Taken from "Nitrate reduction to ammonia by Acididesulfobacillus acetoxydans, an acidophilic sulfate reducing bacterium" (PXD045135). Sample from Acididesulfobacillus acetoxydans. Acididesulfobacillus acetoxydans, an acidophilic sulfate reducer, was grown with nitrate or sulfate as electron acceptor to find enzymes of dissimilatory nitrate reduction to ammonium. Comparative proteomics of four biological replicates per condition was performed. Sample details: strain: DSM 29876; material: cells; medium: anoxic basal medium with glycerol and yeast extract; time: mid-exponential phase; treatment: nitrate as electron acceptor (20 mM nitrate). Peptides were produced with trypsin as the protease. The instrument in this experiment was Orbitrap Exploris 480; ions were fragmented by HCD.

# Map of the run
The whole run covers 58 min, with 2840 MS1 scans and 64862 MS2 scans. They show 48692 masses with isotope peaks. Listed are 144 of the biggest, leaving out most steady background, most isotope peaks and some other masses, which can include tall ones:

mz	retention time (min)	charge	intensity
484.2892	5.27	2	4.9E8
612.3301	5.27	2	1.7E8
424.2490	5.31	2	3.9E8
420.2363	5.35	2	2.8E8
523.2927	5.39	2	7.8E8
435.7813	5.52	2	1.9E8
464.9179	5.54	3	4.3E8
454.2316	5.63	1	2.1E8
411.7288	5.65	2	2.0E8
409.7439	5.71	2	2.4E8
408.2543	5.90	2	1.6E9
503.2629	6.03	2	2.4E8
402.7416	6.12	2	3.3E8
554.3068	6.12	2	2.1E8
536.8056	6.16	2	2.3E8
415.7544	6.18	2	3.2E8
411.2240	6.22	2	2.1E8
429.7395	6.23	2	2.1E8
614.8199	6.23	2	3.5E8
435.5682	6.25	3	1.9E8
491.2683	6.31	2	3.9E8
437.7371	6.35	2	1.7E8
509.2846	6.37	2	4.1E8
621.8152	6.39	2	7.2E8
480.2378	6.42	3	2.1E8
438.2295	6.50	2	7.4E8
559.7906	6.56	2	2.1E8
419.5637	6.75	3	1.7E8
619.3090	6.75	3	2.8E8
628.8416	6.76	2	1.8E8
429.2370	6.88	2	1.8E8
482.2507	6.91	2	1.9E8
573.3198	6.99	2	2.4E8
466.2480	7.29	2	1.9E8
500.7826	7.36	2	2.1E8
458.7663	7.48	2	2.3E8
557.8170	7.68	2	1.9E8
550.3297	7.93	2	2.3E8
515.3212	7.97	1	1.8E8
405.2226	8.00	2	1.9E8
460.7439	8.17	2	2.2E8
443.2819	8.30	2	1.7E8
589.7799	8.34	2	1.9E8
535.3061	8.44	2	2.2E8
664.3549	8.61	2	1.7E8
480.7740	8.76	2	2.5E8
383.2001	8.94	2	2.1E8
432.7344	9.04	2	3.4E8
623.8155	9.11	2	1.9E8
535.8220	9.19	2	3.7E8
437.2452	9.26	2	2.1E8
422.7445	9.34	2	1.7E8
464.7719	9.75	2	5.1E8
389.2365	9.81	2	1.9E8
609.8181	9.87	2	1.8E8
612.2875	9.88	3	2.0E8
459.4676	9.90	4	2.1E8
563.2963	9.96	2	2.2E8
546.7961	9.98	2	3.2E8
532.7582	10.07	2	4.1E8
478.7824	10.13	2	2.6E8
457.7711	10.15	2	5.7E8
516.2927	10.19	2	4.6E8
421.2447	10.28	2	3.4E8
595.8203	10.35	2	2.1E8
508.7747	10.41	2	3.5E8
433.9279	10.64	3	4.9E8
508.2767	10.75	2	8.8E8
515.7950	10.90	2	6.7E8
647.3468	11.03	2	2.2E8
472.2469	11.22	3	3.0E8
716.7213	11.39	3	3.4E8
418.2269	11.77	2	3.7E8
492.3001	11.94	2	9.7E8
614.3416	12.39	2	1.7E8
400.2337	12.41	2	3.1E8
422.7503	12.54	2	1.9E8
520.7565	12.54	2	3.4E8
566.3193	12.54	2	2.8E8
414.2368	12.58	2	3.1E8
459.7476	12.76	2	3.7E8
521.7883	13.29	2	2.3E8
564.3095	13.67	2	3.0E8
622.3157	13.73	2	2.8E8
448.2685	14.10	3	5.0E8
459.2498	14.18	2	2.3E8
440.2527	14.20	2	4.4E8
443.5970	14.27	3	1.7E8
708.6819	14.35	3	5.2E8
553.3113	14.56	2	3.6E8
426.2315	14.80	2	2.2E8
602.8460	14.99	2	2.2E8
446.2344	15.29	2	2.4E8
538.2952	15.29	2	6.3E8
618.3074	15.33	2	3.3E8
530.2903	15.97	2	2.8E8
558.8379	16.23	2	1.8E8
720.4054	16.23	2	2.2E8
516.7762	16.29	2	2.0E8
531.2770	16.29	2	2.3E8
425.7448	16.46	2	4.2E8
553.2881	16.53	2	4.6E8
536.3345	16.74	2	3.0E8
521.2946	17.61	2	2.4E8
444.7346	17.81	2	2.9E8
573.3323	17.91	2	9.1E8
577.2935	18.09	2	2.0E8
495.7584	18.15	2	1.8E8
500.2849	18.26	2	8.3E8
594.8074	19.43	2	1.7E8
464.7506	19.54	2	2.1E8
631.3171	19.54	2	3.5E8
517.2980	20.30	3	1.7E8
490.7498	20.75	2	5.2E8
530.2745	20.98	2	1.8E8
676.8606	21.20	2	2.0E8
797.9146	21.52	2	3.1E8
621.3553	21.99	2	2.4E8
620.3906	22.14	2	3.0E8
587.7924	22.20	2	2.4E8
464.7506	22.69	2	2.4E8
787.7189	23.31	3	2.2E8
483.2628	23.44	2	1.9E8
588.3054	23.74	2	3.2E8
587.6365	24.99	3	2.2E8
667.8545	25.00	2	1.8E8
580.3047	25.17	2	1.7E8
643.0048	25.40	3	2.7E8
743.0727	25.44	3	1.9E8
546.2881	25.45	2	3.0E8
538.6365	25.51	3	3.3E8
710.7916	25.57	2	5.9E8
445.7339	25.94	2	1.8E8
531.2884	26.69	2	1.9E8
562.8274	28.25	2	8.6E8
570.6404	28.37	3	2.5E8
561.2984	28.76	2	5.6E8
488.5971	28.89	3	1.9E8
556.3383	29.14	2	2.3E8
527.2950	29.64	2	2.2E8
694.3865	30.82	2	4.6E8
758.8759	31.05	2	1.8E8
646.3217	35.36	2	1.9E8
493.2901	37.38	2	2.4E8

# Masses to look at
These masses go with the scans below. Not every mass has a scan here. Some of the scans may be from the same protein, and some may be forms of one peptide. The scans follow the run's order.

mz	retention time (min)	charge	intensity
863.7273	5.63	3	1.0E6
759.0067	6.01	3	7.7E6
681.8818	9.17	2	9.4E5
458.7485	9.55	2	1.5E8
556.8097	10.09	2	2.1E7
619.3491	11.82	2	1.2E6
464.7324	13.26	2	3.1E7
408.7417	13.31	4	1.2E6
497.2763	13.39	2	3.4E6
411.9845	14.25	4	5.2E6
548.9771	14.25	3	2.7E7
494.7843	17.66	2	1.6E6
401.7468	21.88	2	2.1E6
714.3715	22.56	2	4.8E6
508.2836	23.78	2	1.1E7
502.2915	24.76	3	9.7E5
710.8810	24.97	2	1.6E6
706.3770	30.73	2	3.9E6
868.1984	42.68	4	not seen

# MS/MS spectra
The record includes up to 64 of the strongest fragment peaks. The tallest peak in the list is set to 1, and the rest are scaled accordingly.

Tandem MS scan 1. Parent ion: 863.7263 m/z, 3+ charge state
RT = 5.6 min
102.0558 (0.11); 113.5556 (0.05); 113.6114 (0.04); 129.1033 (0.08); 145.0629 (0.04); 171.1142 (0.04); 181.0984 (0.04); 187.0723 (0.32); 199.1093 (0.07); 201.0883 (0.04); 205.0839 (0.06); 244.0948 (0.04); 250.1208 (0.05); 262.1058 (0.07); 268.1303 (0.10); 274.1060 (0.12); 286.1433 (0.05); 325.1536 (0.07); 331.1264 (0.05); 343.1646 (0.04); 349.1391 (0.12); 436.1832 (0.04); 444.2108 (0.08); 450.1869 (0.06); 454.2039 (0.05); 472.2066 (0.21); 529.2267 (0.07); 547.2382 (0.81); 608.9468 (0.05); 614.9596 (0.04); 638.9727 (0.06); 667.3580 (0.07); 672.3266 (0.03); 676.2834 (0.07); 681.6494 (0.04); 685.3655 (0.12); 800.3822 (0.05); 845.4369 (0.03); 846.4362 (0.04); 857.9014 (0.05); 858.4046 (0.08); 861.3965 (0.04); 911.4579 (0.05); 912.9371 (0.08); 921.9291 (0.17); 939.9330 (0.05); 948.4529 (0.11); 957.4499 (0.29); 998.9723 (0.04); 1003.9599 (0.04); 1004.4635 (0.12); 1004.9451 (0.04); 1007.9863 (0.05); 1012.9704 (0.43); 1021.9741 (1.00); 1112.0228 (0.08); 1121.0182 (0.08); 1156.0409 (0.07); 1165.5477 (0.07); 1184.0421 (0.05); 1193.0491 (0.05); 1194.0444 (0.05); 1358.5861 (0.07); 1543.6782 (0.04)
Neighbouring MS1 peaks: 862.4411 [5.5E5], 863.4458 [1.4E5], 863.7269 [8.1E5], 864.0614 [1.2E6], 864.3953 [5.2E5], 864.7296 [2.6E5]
Annotation:
205.0839  y2 +EG
262.1058  y3 +G
349.1391  y4 +S
450.1869  y5 +T
547.2382  y6 +P
676.2834  y7 +E
187.0723  b2 +EG
685.3655  b7
911.4579  b9 +PE
800.3822  b16^2+
857.9014  b17^2+ +D
921.9291  b19^2+ +GA
957.4499  b20^2+ +A
1021.9741  b21^2+ +E
1121.0182  b23^2+ +PT
1193.0491  b25^2+ +SG
244.0948  y3-18
331.1264  y4-18
529.2267  y6-18
667.3580  b7-18
912.9371  b19-18^2+
948.4529  b20-18^2+
1012.9704  b21-18^2+
1112.0228  b23-18^2+
1156.0409  b24-17^2+
1184.0421  b25-18^2+
102.0558  a1
145.0629  int(SG)
171.1142  int(PT-28)
181.0984  int(PT-18)
199.1093  int(PT)
201.0883  int(AE)
268.1303  int(PTS-18)
274.1060  int(ESG)
286.1433  int(PTS)
343.1646  int(PTSG)
472.2066  int(PTSGE)
858.4046  b17^2+ iso1
Possible sequences:
  EGKGKNAPESGKAETDDGAAEPTSGEG, probability 90%
Protein: Preprotein translocase, YajC subunit (DEACI_2351, A0A8S0WP49)

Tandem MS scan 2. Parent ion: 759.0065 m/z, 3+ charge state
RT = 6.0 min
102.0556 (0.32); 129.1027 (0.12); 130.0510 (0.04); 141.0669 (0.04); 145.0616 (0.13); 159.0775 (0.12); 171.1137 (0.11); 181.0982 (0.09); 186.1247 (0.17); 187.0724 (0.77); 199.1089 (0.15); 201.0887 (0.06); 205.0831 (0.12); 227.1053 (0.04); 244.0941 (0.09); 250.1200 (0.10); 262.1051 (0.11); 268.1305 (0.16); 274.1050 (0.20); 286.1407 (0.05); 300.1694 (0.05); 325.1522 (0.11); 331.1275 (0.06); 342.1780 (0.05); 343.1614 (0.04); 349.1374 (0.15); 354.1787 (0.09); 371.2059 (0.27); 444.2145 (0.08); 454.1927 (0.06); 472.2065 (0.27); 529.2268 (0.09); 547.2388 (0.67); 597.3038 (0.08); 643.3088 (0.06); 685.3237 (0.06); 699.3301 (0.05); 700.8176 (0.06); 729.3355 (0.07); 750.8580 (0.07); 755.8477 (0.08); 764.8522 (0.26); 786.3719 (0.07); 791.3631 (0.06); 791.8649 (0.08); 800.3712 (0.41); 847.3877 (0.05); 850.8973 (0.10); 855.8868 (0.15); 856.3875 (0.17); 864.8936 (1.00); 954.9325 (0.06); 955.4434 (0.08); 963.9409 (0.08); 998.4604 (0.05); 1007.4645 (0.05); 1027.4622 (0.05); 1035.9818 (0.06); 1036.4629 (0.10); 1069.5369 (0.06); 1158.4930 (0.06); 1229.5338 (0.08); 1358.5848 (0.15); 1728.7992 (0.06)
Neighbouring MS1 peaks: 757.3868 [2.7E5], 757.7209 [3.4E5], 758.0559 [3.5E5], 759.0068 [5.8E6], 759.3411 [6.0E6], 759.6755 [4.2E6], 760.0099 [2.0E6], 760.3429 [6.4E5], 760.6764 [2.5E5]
Against scan 1, the neutral mass is about 314.16 Da lighter. The peaks in common include scan 1's y2, y3, y4 and y6. Moved by the same mass, divided by the ion's charge: that scan's b7 to 371.2059 (b4 here), b9 to 597.3038 (b6 here), b16^2+ to 643.3088 (b13^2+ here), b17^2+ to 700.8176 (b14^2+ here), b19^2+ to 764.8522 (b16^2+ here).
Annotation:
205.0831  y2 +EG
262.1051  y3 +G
349.1374  y4 +S
547.2388  y6 +PT
186.1247  b2 +GK
300.1694  b3 +N
371.2059  b4 +A
597.3038  b6 +PE
1069.5369  b11
643.3088  b13^2+ +TD
700.8176  b14^2+ +D
729.3355  b15^2+ +G
764.8522  b16^2+ +A
800.3712  b17^2+ +A
864.8936  b18^2+ +E
963.9409  b20^2+ +PT
1007.4645  b21^2+ +S
187.0724  y2-18
244.0941  y3-18
331.1275  y4-18
529.2268  y6-18
354.1787  b4-17
755.8477  b16-18^2+
791.3631  b17-18^2+
791.8649  b17-17^2+
855.8868  b18-18^2+
856.3875  b18-17^2+
954.9325  b20-18^2+
998.4604  b21-18^2+
1027.4622  b22-17^2+
145.0616  int(SG)
171.1137  int(PT-28)
181.0982  int(PT-18)
199.1089  int(PT)
201.0887  int(AE)
227.1053  int(PE)
268.1305  int(PTS-18)
274.1050  int(ESG)
286.1407  int(PTS)
343.1614  int(PTSG)
472.2065  int(PTSGE)
102.0556  immonium E
Possible sequences:
  GKNAPESGKAETDDGAAEPTSGEG, probability 99%
Protein: Preprotein translocase, YajC subunit (DEACI_2351, A0A8S0WP49)

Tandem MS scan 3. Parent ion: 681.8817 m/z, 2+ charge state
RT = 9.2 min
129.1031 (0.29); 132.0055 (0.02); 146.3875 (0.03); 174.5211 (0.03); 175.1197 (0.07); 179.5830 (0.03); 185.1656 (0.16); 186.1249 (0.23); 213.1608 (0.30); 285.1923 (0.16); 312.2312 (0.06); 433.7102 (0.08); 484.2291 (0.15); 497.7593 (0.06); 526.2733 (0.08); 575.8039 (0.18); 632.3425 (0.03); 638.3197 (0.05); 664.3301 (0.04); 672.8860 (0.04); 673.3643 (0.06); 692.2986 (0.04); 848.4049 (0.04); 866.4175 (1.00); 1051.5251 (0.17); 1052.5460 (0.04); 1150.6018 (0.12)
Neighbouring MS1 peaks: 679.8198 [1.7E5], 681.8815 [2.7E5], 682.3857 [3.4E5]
Annotation:
175.1197  y1 +R
484.2291  y4 +GHD
866.4175  y8
433.7102  y8^2+
497.7593  y9^2+ +K
1051.5251  y10 +G
526.2733  y10^2+
1150.6018  y11 +V
575.8039  y11^2+
632.3425  y12^2+ +L
213.1608  b2 +VL
312.2312  b3 +V
848.4049  y8-18
185.1656  a2
673.3643  precursor-17^2+
186.1249  int(GK)
285.1923  int(VGK)
Possible sequences:
  VLVGKPGLDGHDR, probability 99%
Protein: Methylmalonyl-CoA mutase C-terminal domain protein (DEACI_1923, A0A8S0W7Y1)

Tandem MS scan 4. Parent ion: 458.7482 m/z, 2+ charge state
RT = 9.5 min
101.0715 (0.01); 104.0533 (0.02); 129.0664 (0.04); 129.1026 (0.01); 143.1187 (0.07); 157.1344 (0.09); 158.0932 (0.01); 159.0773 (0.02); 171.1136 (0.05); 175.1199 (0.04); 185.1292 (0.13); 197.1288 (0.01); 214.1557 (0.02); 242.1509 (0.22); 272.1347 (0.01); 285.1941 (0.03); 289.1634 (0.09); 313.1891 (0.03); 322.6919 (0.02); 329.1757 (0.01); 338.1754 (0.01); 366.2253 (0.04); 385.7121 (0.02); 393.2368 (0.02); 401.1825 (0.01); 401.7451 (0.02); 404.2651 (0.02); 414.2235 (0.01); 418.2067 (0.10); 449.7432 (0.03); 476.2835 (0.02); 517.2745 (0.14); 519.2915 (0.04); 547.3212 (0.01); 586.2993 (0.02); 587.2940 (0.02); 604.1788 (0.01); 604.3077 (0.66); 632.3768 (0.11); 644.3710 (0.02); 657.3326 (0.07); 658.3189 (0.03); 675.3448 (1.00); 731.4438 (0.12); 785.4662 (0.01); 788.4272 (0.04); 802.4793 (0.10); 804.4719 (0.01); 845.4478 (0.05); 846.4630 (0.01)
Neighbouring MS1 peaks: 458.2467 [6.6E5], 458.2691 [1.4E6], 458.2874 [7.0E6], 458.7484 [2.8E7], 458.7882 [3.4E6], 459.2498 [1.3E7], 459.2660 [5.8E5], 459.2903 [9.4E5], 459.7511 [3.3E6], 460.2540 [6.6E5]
Annotation:
175.1199  y1 +R
289.1634  y2 +N
418.2067  y3 +E
517.2745  y4 +V
604.3077  y5 +S
675.3448  y6 +A
338.1754  y6^2+
788.4272  y7 +I
845.4478  y8 +G
129.0664  b2 +AG
242.1509  b3 +I
313.1891  b4 +A
158.0932  y1-17
272.1347  y2-17
401.1825  y3-17
586.2993  y5-18
657.3326  y6-18
658.3189  y6-17
385.7121  y7-18^2+
414.2235  y8-18^2+
101.0715  a2
214.1557  a3
285.1941  a4
449.7432  precursor-18^2+
143.1187  int(GI-28)
159.0773  int(AS)
171.1136  int(GI)
Possible sequences:
  AGIASVENR, probability 99%
Protein: Preprotein translocase, YajC subunit (DEACI_2351, A0A8S0WP49)
Looks chimeric with: IAVLDRTK [z=2] - b2 185.1292, y3 404.2651, y4 519.2915, y5 632.3768, y6 731.4438, y7 802.4793

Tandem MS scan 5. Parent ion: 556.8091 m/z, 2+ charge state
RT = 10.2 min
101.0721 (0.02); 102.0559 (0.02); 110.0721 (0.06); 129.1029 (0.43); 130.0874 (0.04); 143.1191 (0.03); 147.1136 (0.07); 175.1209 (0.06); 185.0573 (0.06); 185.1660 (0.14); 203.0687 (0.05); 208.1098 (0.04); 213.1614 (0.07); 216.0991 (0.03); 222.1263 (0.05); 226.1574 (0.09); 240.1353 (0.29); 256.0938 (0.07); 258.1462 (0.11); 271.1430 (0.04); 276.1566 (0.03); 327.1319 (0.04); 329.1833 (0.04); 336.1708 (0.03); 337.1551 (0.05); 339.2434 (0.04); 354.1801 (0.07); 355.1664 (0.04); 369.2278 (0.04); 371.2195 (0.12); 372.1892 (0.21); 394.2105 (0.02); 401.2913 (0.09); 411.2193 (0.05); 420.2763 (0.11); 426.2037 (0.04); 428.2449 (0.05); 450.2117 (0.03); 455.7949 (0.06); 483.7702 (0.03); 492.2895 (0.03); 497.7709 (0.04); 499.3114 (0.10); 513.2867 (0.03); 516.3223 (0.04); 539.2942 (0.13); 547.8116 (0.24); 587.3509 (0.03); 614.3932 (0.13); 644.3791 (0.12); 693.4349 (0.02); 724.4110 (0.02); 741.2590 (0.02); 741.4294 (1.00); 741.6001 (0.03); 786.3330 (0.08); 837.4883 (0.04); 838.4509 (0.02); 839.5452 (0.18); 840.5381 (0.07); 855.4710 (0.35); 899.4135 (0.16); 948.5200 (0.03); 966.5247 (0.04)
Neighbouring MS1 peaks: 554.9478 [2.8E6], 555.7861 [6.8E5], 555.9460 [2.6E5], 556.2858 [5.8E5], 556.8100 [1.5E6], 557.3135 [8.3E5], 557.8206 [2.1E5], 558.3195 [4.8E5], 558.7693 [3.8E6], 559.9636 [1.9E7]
Annotation:
175.1209  y1 +R
401.2913  y3 +II
516.3223  y4 +D
587.3509  y5 +A
644.3791  y6 +G
741.4294  y7 +P
371.2195  y7^2+
855.4710  y8 +N
428.2449  y8^2+
492.2895  y9^2+ +K
258.1462  b2 +EK
372.1892  b3 +N
724.4110  y7-17
838.4509  y8-17
483.7702  y9-17^2+
240.1353  b2-18
354.1801  b3-18
355.1664  b3-17
102.0559  a1
547.8116  precursor-18^2+
Possible sequences:
  EKNPGADIIR, probability 99%
Protein: LL-diaminopimelate aminotransferase (dapL, A0A8S0WVK0)

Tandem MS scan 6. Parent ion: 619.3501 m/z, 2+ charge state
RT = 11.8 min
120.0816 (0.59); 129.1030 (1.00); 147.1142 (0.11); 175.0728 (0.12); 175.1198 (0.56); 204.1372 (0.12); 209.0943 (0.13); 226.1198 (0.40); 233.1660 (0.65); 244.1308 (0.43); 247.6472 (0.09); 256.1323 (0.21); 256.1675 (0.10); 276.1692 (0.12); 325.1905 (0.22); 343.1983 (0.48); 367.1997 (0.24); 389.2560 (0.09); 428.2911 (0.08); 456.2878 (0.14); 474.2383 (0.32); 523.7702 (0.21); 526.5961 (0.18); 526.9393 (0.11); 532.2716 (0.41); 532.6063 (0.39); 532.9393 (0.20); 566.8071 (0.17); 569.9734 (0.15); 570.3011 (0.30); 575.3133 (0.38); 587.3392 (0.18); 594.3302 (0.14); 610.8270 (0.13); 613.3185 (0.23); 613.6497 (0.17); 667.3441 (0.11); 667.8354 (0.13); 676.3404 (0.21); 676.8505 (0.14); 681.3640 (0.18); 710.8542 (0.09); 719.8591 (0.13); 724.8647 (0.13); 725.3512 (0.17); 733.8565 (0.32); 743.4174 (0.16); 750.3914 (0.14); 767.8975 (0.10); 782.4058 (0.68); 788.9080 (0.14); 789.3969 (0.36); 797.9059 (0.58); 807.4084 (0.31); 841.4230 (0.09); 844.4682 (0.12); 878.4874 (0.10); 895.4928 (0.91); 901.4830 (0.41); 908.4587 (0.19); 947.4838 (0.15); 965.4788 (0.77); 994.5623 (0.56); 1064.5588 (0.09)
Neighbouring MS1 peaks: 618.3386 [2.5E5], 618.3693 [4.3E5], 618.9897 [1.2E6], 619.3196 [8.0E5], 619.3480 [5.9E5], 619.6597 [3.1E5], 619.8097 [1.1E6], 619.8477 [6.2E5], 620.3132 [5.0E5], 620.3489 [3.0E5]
Annotation:
147.1142  y1 +K
204.1372  y2 +G
367.1997  y3 +Y
594.3302  y6 +GGI
681.3640  y7 +S
782.4058  y8 +T
895.4928  y9 +I
994.5623  y10 +V
244.1308  b2 +DK
343.1983  b3 +V
456.2878  b4 +I
129.1030  y1-18
226.1198  b2-18
325.1905  b3-18
428.2911  a4
610.8270  precursor-17^2+
Possible sequences:
  DKVITSGGIYGK, probability 99%
Protein: Preprotein translocase, YajC subunit (DEACI_2351, A0A8S0WP49)
Looks chimeric with: SSVGTGDM[+15.9949]VLTR [z=2] - b2 175.0728, y1 175.1198, y2 276.1692, y3 389.2560, y6 750.3914, y7 807.4084, y8 908.4587, y9 965.4788

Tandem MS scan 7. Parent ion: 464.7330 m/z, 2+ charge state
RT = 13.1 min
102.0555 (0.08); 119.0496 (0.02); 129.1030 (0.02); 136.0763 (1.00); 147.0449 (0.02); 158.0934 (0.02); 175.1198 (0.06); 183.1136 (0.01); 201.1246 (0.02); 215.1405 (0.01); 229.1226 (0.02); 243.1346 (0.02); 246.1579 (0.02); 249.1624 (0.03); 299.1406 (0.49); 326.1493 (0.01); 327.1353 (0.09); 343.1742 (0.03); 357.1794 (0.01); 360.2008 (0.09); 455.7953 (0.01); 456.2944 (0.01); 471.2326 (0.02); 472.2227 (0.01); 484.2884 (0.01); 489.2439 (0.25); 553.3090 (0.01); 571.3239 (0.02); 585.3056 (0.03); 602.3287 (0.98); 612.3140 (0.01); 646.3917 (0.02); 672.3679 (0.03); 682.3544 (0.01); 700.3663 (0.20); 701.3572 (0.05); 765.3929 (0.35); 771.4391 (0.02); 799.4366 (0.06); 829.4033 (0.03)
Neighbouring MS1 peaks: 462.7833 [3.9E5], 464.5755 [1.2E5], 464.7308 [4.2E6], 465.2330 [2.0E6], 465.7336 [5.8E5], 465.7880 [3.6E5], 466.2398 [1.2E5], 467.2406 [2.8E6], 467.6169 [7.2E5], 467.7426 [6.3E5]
Annotation:
175.1198  y1 +R
246.1579  y2 +A
360.2008  y3 +N
489.2439  y4 +E
602.3287  y5 +L
765.3929  y6 +Y
327.1353  b2 +YY
158.0934  y1-17
343.1742  y3-17
471.2326  y4-18
585.3056  y5-17
299.1406  a2
215.1405  int(LE-28)
243.1346  int(LE)
357.1794  int(LEN)
102.0555  immonium E
136.0763  immonium Y
Possible sequences:
  YYLENAR, probability 99%
Protein: LL-diaminopimelate aminotransferase (dapL, A0A8S0WVK0)

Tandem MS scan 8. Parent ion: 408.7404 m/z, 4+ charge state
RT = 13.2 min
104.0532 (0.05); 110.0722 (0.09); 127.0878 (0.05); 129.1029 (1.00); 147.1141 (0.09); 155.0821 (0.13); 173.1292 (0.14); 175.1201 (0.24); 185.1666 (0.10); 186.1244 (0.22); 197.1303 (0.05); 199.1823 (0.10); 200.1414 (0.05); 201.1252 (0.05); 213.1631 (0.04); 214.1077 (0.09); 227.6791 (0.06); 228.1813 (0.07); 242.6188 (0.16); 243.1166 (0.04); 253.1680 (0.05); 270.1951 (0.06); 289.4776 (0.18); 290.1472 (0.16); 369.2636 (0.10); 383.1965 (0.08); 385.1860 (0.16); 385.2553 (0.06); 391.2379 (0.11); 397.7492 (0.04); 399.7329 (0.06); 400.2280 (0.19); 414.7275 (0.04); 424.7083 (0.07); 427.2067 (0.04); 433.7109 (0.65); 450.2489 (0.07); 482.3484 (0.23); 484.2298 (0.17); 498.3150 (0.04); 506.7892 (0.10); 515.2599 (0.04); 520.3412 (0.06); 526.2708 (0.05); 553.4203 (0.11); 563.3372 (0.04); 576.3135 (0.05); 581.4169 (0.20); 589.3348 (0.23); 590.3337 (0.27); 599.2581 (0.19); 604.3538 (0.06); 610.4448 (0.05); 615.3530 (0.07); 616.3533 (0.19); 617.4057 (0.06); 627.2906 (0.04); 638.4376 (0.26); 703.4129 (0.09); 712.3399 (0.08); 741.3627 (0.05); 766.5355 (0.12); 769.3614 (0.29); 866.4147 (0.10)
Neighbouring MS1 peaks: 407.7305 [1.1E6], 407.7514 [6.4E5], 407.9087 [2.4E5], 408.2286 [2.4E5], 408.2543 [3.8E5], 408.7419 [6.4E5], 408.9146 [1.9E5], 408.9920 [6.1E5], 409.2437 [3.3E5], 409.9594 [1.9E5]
Against scan 3, this peptide measures about 269.18 Da heavier. The peaks in common include that scan's y1, y4, y8, y8^2+ and y10^2+. Shifted by that mass: that scan's b2 to 482.3484 (b4 here), b3 to 581.4169 (b5 here).
Annotation:
175.1201  y1 +R
290.1472  y2 +D
427.2067  y3 +H
214.1077  y3^2+
484.2298  y4 +G
242.6188  y4^2+
599.2581  y5 +D
712.3399  y6 +L
769.3614  y7 +G
385.1860  y7^2+
866.4147  y8 +P
433.7109  y8^2+
289.4776  y8^3+
526.2708  y10^2+ +GK
270.1951  b2 +IR
369.2636  b3 +V
482.3484  b4 +L
581.4169  b5 +V
638.4376  b6 +G
766.5355  b7 +K
424.7083  y8-18^2+
253.1680  b2-17
127.0878  b2-17^2+
553.4203  a5
610.4448  a6
155.0821  int(PG)
185.1666  int(VL-28)
186.1244  int(GK)
213.1631  int(VL)
383.1965  int(PGLD)
110.0722  immonium H
Possible sequences:
  IRVLVGKPGLDGHDR, probability 99%
Protein: Methylmalonyl-CoA mutase C-terminal domain protein (DEACI_1923, A0A8S0W7Y1)

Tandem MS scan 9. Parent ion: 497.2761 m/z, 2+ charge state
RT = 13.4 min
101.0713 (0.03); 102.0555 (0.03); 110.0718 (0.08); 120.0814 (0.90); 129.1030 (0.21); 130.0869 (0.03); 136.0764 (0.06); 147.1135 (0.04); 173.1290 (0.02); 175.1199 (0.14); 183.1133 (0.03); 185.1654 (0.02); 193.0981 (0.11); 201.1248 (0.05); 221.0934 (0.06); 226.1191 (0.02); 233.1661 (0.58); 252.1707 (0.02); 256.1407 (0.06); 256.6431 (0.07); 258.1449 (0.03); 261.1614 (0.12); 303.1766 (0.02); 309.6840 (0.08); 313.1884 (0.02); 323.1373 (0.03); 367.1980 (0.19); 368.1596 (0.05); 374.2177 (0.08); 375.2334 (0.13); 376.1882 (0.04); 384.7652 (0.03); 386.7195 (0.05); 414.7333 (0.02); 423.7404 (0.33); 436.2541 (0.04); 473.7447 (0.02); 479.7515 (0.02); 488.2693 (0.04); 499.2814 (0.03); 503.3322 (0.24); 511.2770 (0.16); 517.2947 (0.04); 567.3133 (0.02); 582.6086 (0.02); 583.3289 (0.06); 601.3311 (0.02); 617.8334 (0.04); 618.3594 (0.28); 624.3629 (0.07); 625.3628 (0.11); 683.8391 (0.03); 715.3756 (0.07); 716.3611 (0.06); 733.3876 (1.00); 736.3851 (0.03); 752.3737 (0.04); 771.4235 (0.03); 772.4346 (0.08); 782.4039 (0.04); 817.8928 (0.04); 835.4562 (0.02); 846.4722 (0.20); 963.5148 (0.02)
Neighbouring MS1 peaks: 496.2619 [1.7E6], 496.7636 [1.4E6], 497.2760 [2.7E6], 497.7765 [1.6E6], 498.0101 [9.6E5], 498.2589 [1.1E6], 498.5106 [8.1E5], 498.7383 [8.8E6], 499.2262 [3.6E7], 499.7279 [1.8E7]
Annotation:
175.1199  y1 +R
375.2334  y3 +SL
503.3322  y4 +K
252.1707  y4^2+
618.3594  y5 +D
309.6840  y5^2+
733.3876  y6 +D
367.1980  y6^2+
846.4722  y7 +L
423.7404  y7^2+
261.1614  b2 +FL
376.1882  b3 +D
601.3311  y5-17
715.3756  y6-18
716.3611  y6-17
414.7333  y7-18^2+
233.1661  a2
488.2693  precursor-18^2+
173.1290  int(SL-28)
183.1133  int(SL-18)
201.1248  int(SL)
120.0814  immonium F
Possible sequences:
  FLDDKSLR, probability 99%
Protein: Diadenylate cyclase (dacA, A0A8S0W742)
Looks chimeric with: GYFLHAGAR [z=2] - b2 221.0934, y3 303.1766, b3 368.1596, y4 374.2177, y5 511.2770, y6 624.3629

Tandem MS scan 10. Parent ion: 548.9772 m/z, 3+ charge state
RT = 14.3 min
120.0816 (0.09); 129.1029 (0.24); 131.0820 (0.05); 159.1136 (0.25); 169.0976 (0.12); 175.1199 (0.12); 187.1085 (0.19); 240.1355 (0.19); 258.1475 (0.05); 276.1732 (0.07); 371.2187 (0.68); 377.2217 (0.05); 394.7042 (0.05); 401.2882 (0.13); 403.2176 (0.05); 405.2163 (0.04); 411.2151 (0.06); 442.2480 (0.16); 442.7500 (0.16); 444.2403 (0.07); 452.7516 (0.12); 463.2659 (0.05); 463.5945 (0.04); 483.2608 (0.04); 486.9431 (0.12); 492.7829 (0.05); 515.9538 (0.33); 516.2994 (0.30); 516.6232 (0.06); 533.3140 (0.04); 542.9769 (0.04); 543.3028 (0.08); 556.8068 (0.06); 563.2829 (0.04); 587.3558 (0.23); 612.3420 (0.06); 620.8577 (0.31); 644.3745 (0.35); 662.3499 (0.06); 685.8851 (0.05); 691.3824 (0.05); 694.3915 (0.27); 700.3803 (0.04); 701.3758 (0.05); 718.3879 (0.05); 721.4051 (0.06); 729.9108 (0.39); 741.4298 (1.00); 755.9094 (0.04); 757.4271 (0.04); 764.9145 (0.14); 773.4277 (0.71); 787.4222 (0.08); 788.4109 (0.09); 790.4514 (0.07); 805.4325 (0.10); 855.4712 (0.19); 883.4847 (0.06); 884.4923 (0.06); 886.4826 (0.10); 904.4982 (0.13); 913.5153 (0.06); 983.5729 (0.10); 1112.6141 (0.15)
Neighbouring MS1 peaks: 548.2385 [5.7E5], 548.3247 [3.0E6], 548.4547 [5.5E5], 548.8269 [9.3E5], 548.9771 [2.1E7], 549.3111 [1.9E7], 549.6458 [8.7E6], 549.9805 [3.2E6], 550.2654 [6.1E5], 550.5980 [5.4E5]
Relative to scan 5, the neutral mass is about 532.31 Da heavier. The peaks in common include scan 5's y1, y3, y5, y6, y7, y7^2+ and y8. Shifted by that mass, divided by the ion's charge: that scan's b2 to 790.4514 (b7 here), b3 to 904.4982 (b8 here), y8^2+ to 694.3915 (y12^2+ here).
Annotation:
175.1199  y1 +R
401.2882  y3 +II
587.3558  y5 +AD
644.3745  y6 +G
741.4298  y7 +P
371.2187  y7^2+
855.4712  y8 +N
983.5729  y9 +K
1112.6141  y10 +E
556.8068  y10^2+
620.8577  y11^2+ +K
694.3915  y12^2+ +F
463.2659  y12^3+
729.9108  y13^2+ +A
486.9431  y13^3+
773.4277  y14^2+ +S
515.9538  y14^3+
187.1085  b2 +VS
258.1475  b3 +A
405.2163  b4 +F
533.3140  b5 +K
662.3499  b6 +E
790.4514  b7 +K
904.4982  b8 +N
452.7516  b8^2+
612.3420  y11-17^2+
685.8851  y12-17^2+
721.4051  y13-17^2+
764.9145  y14-17^2+
169.0976  b2-18
240.1355  b3-18
886.4826  b8-18
444.2403  b8-17^2+
159.1136  a2
377.2217  a4
542.9769  precursor-18^3+
543.3028  precursor-17^3+
276.1732  int(FK)
120.0816  immonium F
Possible sequences:
  VSAFKEKNPGADIIR, probability 99%
Protein: LL-diaminopimelate aminotransferase (dapL, A0A8S0WVK0)

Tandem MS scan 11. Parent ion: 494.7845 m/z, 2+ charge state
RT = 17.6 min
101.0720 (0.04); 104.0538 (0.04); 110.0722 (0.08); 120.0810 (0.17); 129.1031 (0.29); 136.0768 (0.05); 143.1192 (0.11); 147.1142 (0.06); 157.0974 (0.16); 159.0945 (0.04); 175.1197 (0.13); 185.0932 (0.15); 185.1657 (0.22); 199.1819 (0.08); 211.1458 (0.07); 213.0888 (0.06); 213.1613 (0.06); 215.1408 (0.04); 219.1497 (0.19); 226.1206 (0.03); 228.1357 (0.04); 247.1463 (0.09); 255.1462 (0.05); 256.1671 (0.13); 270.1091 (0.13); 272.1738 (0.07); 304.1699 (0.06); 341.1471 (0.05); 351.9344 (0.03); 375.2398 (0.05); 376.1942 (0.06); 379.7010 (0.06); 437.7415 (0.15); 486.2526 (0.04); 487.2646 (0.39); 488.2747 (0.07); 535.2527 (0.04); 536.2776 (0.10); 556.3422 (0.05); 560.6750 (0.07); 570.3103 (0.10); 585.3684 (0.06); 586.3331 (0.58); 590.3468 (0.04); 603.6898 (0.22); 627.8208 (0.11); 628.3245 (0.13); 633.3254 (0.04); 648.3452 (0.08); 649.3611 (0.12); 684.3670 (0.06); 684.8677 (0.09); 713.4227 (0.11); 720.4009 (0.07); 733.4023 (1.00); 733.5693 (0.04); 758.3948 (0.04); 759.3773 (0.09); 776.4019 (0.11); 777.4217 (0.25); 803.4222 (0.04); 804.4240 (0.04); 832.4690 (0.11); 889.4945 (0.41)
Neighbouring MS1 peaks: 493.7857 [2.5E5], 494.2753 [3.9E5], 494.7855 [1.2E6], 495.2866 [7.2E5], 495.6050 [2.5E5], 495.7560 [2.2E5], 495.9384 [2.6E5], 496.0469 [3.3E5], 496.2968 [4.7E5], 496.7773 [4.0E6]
Annotation:
175.1197  y1 +R
272.1738  y2 +P
487.2646  y4 +NT
586.3331  y5 +V
733.4023  y6 +F
832.4690  y7 +V
889.4945  y8 +G
157.0974  b2 +VG
256.1671  b3 +V
255.1462  y2-17
129.1031  a2
219.1497  int(VF-28)
247.1463  int(VF)
120.0810  immonium F
Possible sequences:
  VGVFVNTPR, probability 99%
Protein: N-(5'-phosphoribosyl)anthranilate isomerase (trpF, A0A8S0WZN8)

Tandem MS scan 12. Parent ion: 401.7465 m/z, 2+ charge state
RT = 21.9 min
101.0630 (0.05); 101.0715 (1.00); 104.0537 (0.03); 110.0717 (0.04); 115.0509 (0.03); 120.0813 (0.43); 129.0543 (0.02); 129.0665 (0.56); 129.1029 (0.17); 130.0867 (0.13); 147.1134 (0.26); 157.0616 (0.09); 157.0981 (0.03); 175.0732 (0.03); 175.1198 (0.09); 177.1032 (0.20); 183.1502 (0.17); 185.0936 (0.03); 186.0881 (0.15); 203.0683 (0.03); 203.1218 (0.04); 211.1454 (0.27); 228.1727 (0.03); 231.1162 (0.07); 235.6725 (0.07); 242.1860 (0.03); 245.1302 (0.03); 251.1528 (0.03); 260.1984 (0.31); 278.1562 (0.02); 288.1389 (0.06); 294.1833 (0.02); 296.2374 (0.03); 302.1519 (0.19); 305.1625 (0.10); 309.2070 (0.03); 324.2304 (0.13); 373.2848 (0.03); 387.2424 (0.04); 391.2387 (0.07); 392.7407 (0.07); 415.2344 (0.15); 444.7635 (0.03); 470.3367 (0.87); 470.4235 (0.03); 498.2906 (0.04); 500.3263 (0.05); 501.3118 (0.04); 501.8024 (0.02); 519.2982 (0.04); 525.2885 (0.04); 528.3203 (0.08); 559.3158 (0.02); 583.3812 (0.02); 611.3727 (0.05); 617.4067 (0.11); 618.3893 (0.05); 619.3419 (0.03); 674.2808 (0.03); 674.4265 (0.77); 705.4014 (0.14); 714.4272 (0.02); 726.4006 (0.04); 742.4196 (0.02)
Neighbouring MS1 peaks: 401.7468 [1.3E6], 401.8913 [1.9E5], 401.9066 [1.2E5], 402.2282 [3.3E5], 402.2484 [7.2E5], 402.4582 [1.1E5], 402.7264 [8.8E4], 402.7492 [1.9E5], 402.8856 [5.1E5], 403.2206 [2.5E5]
Annotation:
147.1134  y1 +K
260.1984  y2 +I
373.2848  y3 +I
470.3367  y4 +P
235.6725  y4^2+
617.4067  y5 +F
309.2070  y5^2+
674.4265  y6 +G
129.0665  b2 +GA
186.0881  b3 +G
129.1029  y1-18
130.0867  y1-17
242.1860  y2-18
525.2885  b6-18
101.0715  a2
392.7407  precursor-18^2+
183.1502  int(PI-28)
211.1454  int(PI)
245.1302  int(FP)
302.1519  int(GFP)
324.2304  int(PII)
415.2344  int(GFPI)
120.0813  immonium F
Possible sequences:
  GAGFPIIK, probability 99%
Protein: N-(5'-phosphoribosyl)anthranilate isomerase (trpF, A0A8S0WZN8)

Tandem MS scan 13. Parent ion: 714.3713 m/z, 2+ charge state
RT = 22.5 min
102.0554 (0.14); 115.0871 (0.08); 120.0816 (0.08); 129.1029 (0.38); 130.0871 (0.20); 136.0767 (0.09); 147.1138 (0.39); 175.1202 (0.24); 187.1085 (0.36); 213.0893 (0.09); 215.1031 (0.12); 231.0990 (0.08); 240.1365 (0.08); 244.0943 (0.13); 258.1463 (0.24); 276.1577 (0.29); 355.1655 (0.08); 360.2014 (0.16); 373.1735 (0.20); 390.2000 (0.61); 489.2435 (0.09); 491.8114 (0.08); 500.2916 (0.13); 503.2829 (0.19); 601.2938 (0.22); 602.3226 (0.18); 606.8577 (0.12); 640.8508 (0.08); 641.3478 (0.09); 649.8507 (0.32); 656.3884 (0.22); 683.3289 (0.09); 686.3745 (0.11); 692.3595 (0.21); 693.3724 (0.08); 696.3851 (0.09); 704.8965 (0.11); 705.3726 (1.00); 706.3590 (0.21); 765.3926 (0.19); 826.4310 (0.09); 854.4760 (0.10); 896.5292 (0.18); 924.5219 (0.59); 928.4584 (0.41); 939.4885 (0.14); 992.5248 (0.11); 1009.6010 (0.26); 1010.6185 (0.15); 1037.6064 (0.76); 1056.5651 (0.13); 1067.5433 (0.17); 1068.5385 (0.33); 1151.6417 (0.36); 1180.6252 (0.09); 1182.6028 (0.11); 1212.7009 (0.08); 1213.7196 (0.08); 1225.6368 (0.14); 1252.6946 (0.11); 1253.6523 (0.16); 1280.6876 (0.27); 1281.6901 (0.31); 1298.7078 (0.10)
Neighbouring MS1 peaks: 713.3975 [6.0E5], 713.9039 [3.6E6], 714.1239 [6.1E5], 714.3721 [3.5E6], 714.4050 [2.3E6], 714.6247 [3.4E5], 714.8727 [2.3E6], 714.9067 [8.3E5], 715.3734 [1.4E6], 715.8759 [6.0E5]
Against scan 7, this peptide measures about 499.28 Da heavier. Recurring here: scan 7's y1, y3, y4, y5 and y6.
Annotation:
175.1202  y1 +R
360.2014  y3 +NA
489.2435  y4 +E
602.3226  y5 +L
765.3926  y6 +Y
928.4584  y7 +Y
1298.7078  y10 +TIR
649.8507  y10^2+
231.0990  b2 +ET
500.2916  b4 +IR
939.4885  b7 +YYL
1068.5385  b8 +E
1182.6028  b9 +N
1067.5433  y8-17
1180.6252  y9-17
1280.6876  y10-18
640.8508  y10-18^2+
213.0893  b2-18
102.0554  a1
705.3726  precursor-18^2+
136.0767  immonium Y
641.3478  y10-18^2+ iso1
1281.6901  y10-18 iso1
Possible sequences:
  ETIRYYLENAR, probability 99%
Protein: LL-diaminopimelate aminotransferase (dapL, A0A8S0WVK0)
Looks chimeric with: DVTERLPLINEK [z=2] - y1 147.1138, b2 215.1031, y2 276.1577, y3 390.2000, y4 503.2829, b5 601.2938, b8 924.5219, b9 1037.6064, b10 1151.6417, y10 1212.7009

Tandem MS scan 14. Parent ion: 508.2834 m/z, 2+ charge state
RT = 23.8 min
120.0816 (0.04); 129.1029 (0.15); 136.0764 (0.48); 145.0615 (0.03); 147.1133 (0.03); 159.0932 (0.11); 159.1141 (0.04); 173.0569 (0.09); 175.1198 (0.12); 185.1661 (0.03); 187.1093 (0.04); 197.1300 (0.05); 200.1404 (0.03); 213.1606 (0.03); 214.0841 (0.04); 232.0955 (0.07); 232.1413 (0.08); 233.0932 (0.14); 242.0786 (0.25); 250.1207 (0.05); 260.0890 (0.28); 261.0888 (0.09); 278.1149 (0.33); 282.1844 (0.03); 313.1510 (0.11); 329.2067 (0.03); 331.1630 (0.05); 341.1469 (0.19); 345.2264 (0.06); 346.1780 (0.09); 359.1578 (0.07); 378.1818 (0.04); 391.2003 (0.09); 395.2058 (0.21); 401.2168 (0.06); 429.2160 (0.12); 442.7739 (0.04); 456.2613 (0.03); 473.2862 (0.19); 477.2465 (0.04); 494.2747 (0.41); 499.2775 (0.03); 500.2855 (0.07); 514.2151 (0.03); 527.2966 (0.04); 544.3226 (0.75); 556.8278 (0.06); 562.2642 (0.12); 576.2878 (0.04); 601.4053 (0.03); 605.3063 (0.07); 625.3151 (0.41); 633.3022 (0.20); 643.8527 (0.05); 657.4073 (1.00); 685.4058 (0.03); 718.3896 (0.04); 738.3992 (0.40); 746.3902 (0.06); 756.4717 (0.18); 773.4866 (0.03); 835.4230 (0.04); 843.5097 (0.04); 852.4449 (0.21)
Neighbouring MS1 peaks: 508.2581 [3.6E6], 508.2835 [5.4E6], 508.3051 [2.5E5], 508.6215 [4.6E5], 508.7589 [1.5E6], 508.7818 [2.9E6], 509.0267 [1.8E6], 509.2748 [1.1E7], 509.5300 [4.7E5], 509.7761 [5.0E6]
Annotation:
175.1198  y1 +R
232.1413  y2 +G
345.2264  y3 +L
473.2862  y4 +Q
544.3226  y5 +A
657.4073  y6 +L
329.2067  y6^2+
756.4717  y7 +V
843.5097  y8 +S
173.0569  b2 +DG
260.0890  b3 +S
359.1578  b4 +V
456.2613  y4-17
527.2966  y5-17
242.0786  b3-18
341.1469  b4-18
145.0615  a2
232.0955  a3
331.1630  a4
499.2775  precursor-18^2+
159.1141  int(SV-28)
185.1661  int(VL-28)
187.1093  int(SV)
213.1606  int(VL)
Possible sequences:
  DGSVLAQLGR, probability 99%
Protein: 1-deoxy-D-xylulose 5-phosphate reductoisomerase (dxr, A0A8S0XZQ8)
Looks chimeric with: YNLMVGYR [z=2] - b2 278.1149, b3 391.2003, y3 395.2058, y4 494.2747, y5 625.3151, y6 738.3992, y7 852.4449

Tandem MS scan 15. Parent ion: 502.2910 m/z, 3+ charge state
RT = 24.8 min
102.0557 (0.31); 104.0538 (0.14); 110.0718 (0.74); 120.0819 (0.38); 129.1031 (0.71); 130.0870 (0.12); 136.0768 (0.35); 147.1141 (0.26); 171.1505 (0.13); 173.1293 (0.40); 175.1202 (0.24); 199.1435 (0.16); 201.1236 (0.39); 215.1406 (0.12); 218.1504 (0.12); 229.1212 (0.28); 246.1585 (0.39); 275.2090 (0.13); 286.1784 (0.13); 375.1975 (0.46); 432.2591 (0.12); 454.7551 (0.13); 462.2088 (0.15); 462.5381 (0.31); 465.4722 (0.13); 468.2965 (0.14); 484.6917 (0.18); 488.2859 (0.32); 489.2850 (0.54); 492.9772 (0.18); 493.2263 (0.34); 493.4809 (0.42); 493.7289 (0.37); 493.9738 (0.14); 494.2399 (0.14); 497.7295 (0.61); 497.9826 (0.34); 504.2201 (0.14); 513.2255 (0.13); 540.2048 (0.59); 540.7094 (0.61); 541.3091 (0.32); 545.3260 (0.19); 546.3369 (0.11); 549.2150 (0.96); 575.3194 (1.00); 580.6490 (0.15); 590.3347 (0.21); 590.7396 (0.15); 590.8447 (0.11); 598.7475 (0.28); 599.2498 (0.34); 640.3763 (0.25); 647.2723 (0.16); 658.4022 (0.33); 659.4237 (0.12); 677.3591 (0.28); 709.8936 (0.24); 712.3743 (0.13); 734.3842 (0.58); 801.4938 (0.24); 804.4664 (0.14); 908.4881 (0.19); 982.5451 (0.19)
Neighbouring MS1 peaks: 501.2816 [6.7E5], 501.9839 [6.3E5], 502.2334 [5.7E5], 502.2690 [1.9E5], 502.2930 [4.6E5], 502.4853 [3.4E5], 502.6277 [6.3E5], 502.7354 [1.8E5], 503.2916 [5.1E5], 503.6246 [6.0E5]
Annotation:
175.1202  y1 +R
432.2591  y4 +SIG
489.2850  y5 +G
590.3347  y6 +T
677.3591  y7 +S
734.3842  y8 +G
658.4022  b6
104.0538  immonium M
Possible sequences:
  MKTLAILGSTGSIGR, probability 90%
Protein: 1-deoxy-D-xylulose 5-phosphate reductoisomerase (dxr, A0A8S0XZQ8)

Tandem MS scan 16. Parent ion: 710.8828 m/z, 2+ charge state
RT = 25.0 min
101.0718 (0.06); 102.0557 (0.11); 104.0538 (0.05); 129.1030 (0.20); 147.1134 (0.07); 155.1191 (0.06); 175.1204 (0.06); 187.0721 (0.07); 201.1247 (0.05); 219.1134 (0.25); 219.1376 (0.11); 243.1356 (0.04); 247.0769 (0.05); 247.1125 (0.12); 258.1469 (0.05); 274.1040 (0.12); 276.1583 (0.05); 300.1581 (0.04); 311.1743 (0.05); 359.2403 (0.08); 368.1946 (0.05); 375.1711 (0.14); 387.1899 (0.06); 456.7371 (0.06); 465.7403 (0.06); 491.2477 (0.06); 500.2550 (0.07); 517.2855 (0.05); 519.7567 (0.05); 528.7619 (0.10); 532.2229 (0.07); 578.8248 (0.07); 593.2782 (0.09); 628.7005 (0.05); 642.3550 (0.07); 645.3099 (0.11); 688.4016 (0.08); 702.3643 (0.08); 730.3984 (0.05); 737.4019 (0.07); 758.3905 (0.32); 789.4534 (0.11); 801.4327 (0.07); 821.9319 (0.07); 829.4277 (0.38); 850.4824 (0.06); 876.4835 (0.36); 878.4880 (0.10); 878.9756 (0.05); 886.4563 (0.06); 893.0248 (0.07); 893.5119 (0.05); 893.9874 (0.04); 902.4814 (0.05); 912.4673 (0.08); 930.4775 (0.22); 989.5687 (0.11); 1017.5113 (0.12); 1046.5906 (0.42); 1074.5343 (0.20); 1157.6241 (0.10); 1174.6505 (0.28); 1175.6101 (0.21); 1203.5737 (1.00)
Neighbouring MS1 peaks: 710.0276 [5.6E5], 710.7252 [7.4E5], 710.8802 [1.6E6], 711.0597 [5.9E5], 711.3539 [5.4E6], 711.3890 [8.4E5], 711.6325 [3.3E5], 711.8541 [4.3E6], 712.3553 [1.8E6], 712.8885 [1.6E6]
Annotation:
175.1204  y1 +R
359.2403  y3 +AI
688.4016  y6 +TID
789.4534  y7 +T
876.4835  y8 +S
989.5687  y9 +L
1046.5906  y10 +G
1174.6505  y11 +Q
247.1125  b2 +M[+15.9949]V
375.1711  b3 +Q
1157.6241  y11-17
578.8248  y11-18^2+
311.1743  b3-64
368.1946  b4-64
702.3643  precursor-17^2+
258.1469  int(GLS)
300.1581  int(IDA)
101.0718  immonium Q
104.0538  immonium M
Possible sequences:
  M[+15.9949]VQGLSTTIDAIR, probability 99%
Protein: Recombinase (DEACI_1833, A0A8S0X4Y4)
Looks chimeric with: MREDLLATSGELS [z=2] - b4 532.2229, y6 593.2782, b5 645.3099, b6 758.3905, b7 829.4277, b8 930.4775, b9 1017.5113, b10 1074.5343, b11 1203.5737

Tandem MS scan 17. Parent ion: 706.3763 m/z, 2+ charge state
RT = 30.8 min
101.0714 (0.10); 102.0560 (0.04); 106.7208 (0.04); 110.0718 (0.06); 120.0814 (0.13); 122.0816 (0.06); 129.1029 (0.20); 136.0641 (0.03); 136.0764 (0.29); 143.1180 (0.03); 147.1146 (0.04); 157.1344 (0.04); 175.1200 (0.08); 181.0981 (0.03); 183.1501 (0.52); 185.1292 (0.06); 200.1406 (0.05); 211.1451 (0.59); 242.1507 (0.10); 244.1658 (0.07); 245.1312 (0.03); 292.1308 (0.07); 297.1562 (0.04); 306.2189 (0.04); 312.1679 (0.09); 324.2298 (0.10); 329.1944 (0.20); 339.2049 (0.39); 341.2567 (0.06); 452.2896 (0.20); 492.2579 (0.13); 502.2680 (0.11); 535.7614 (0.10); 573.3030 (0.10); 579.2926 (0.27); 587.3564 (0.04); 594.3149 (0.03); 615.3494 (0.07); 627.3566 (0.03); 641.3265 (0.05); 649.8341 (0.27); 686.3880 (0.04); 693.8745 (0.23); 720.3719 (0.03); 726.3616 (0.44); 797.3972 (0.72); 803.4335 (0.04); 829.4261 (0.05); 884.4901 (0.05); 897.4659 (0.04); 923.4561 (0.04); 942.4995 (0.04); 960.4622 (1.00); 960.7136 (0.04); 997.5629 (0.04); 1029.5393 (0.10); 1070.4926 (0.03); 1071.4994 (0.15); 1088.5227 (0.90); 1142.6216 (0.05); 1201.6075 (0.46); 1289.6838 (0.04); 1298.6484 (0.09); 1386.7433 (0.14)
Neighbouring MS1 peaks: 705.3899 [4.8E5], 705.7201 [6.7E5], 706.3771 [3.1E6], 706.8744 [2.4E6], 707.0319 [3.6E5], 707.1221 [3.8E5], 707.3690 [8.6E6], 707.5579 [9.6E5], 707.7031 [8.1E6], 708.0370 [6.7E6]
Annotation:
175.1200  y1 +R
329.1944  y3 +PG
492.2579  y4 +Y
579.2926  y5 +S
726.3616  y6 +F
797.3972  y7 +A
960.4622  y8 +Y
1088.5227  y9 +Q
1201.6075  y10 +I
1298.6484  y11 +P
649.8341  y11^2+
211.1451  b2 +LP
324.2298  b3 +I
452.2896  b4 +Q
615.3494  b5 +Y
686.3880  b6 +A
312.1679  y3-17
1071.4994  y9-17
535.7614  y9-18^2+
641.3265  y11-17^2+
306.2189  b3-18
183.1501  a2
587.3564  a5
242.1507  int(IQ)
292.1308  int(QY)
339.2049  int(PIQ)
502.2680  int(PIQY)
573.3030  int(PIQYA)
720.3719  int(PIQYAF)
101.0714  immonium Q
120.0814  immonium F
136.0764  immonium Y
Possible sequences:
  LPIQYAFSYPGR, probability 99%
Protein: 1-deoxy-D-xylulose 5-phosphate reductoisomerase (dxr, A0A8S0XZQ8)
Looks chimeric with: SAYQAGGVPFLSISDHTLTR [z=3] - y5 627.3566, y7 829.4261, y8 942.4995, y9 1029.5393, y10 1142.6216, y11 1289.6838, y12 1386.7433

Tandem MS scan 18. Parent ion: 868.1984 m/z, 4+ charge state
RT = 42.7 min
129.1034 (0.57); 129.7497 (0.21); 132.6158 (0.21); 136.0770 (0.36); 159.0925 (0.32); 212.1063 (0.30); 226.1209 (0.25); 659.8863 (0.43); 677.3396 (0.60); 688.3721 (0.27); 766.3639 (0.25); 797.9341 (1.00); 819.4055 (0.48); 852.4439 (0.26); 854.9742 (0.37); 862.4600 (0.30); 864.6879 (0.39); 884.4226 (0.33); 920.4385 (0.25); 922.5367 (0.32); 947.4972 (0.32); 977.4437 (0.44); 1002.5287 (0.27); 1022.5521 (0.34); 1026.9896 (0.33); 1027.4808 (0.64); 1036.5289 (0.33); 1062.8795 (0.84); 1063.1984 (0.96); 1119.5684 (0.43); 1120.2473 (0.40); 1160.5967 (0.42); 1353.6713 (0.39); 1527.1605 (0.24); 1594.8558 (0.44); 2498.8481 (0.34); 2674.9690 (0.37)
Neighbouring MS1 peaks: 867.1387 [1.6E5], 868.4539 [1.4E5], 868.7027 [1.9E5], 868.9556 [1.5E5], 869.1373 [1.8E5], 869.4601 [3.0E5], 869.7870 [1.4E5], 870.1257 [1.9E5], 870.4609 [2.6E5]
Annotation:
862.4600  y7
884.4226  y15^2+
977.4437  y17^2+ +DA
1026.9896  y18^2+ +V
1062.8795  y29^3+
1119.5684  y31^3+ +GI
659.8863  b13^2+
Possible sequences:
  LGIGDVTRPLPQAVVDAM[+15.9949]QEAVAEMGRPETFR, probability 30%
  LGIGDVTRPLPQAVVDAMQEAVAEM[+15.9949]GRPETFR, probability 30%
The fragments leave the site open.
Protein: LL-diaminopimelate aminotransferase (dapL, A0A8S0WVK0), if the peptide is right

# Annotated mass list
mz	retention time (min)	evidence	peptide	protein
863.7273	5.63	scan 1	EGKGKNAPESGKAETDDGAAEPTSGEG	Preprotein translocase, YajC subunit (A0A8S0WP49)
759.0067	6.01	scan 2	GKNAPESGKAETDDGAAEPTSGEG	Preprotein translocase, YajC subunit (A0A8S0WP49)
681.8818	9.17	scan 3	VLVGKPGLDGHDR	Methylmalonyl-CoA mutase C-terminal domain protein (A0A8S0W7Y1)
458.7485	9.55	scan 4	AGIASVENR	Preprotein translocase, YajC subunit (A0A8S0WP49)
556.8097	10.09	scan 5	EKNPGADIIR	dapL
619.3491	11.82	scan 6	DKVITSGGIYGK	Preprotein translocase, YajC subunit (A0A8S0WP49)
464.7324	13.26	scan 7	YYLENAR	dapL
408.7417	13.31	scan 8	IRVLVGKPGLDGHDR	Methylmalonyl-CoA mutase C-terminal domain protein (A0A8S0W7Y1)
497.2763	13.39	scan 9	FLDDKSLR	dacA
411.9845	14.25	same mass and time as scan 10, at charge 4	VSAFKEKNPGADIIR	dapL
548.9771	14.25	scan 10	VSAFKEKNPGADIIR	dapL
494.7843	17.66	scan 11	VGVFVNTPR	trpF
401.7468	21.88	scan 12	GAGFPIIK	trpF
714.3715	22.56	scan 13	ETIRYYLENAR	dapL
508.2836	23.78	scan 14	DGSVLAQLGR	dxr
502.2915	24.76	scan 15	MKTLAILGSTGSIGR	dxr
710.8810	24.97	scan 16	M[+15.9949]VQGLSTTIDAIR	Recombinase (A0A8S0X4Y4)
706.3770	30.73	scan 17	LPIQYAFSYPGR	dxr
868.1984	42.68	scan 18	LGIGDVTRPLPQAVVDAM[+15.9949]QEAVAEMGRPETFR (only a guess)	dapL, if the peptide is right

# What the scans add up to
- Scans 1, 2, 4 and 6: 4 peptides of Preprotein translocase, YajC subunit (DEACI_2351, A0A8S0WP49). These scans cover residues 46-57, 81-89 and 108-134 of its 134 residues.
- Scans 3 and 8: 2 peptides of Methylmalonyl-CoA mutase C-terminal domain protein (DEACI_1923, A0A8S0W7Y1). These scans cover residues 6-20 of its 144 residues.
- Scans 5, 7, 10 and 13: 4 peptides of LL-diaminopimelate aminotransferase (dapL, A0A8S0WVK0). These scans cover residues 24-38 and 316-326 of its 410 residues. Scan 18 may belong here too.
- Scans 11 and 12: 2 peptides of N-(5'-phosphoribosyl)anthranilate isomerase (trpF, A0A8S0WZN8). These scans cover residues 57-65 and 93-100 of its 218 residues.
- Scans 14, 15 and 17: 3 peptides of 1-deoxy-D-xylulose 5-phosphate reductoisomerase (dxr, A0A8S0XZQ8). These scans cover residues 1-15, 251-260 and 265-276 of its 382 residues.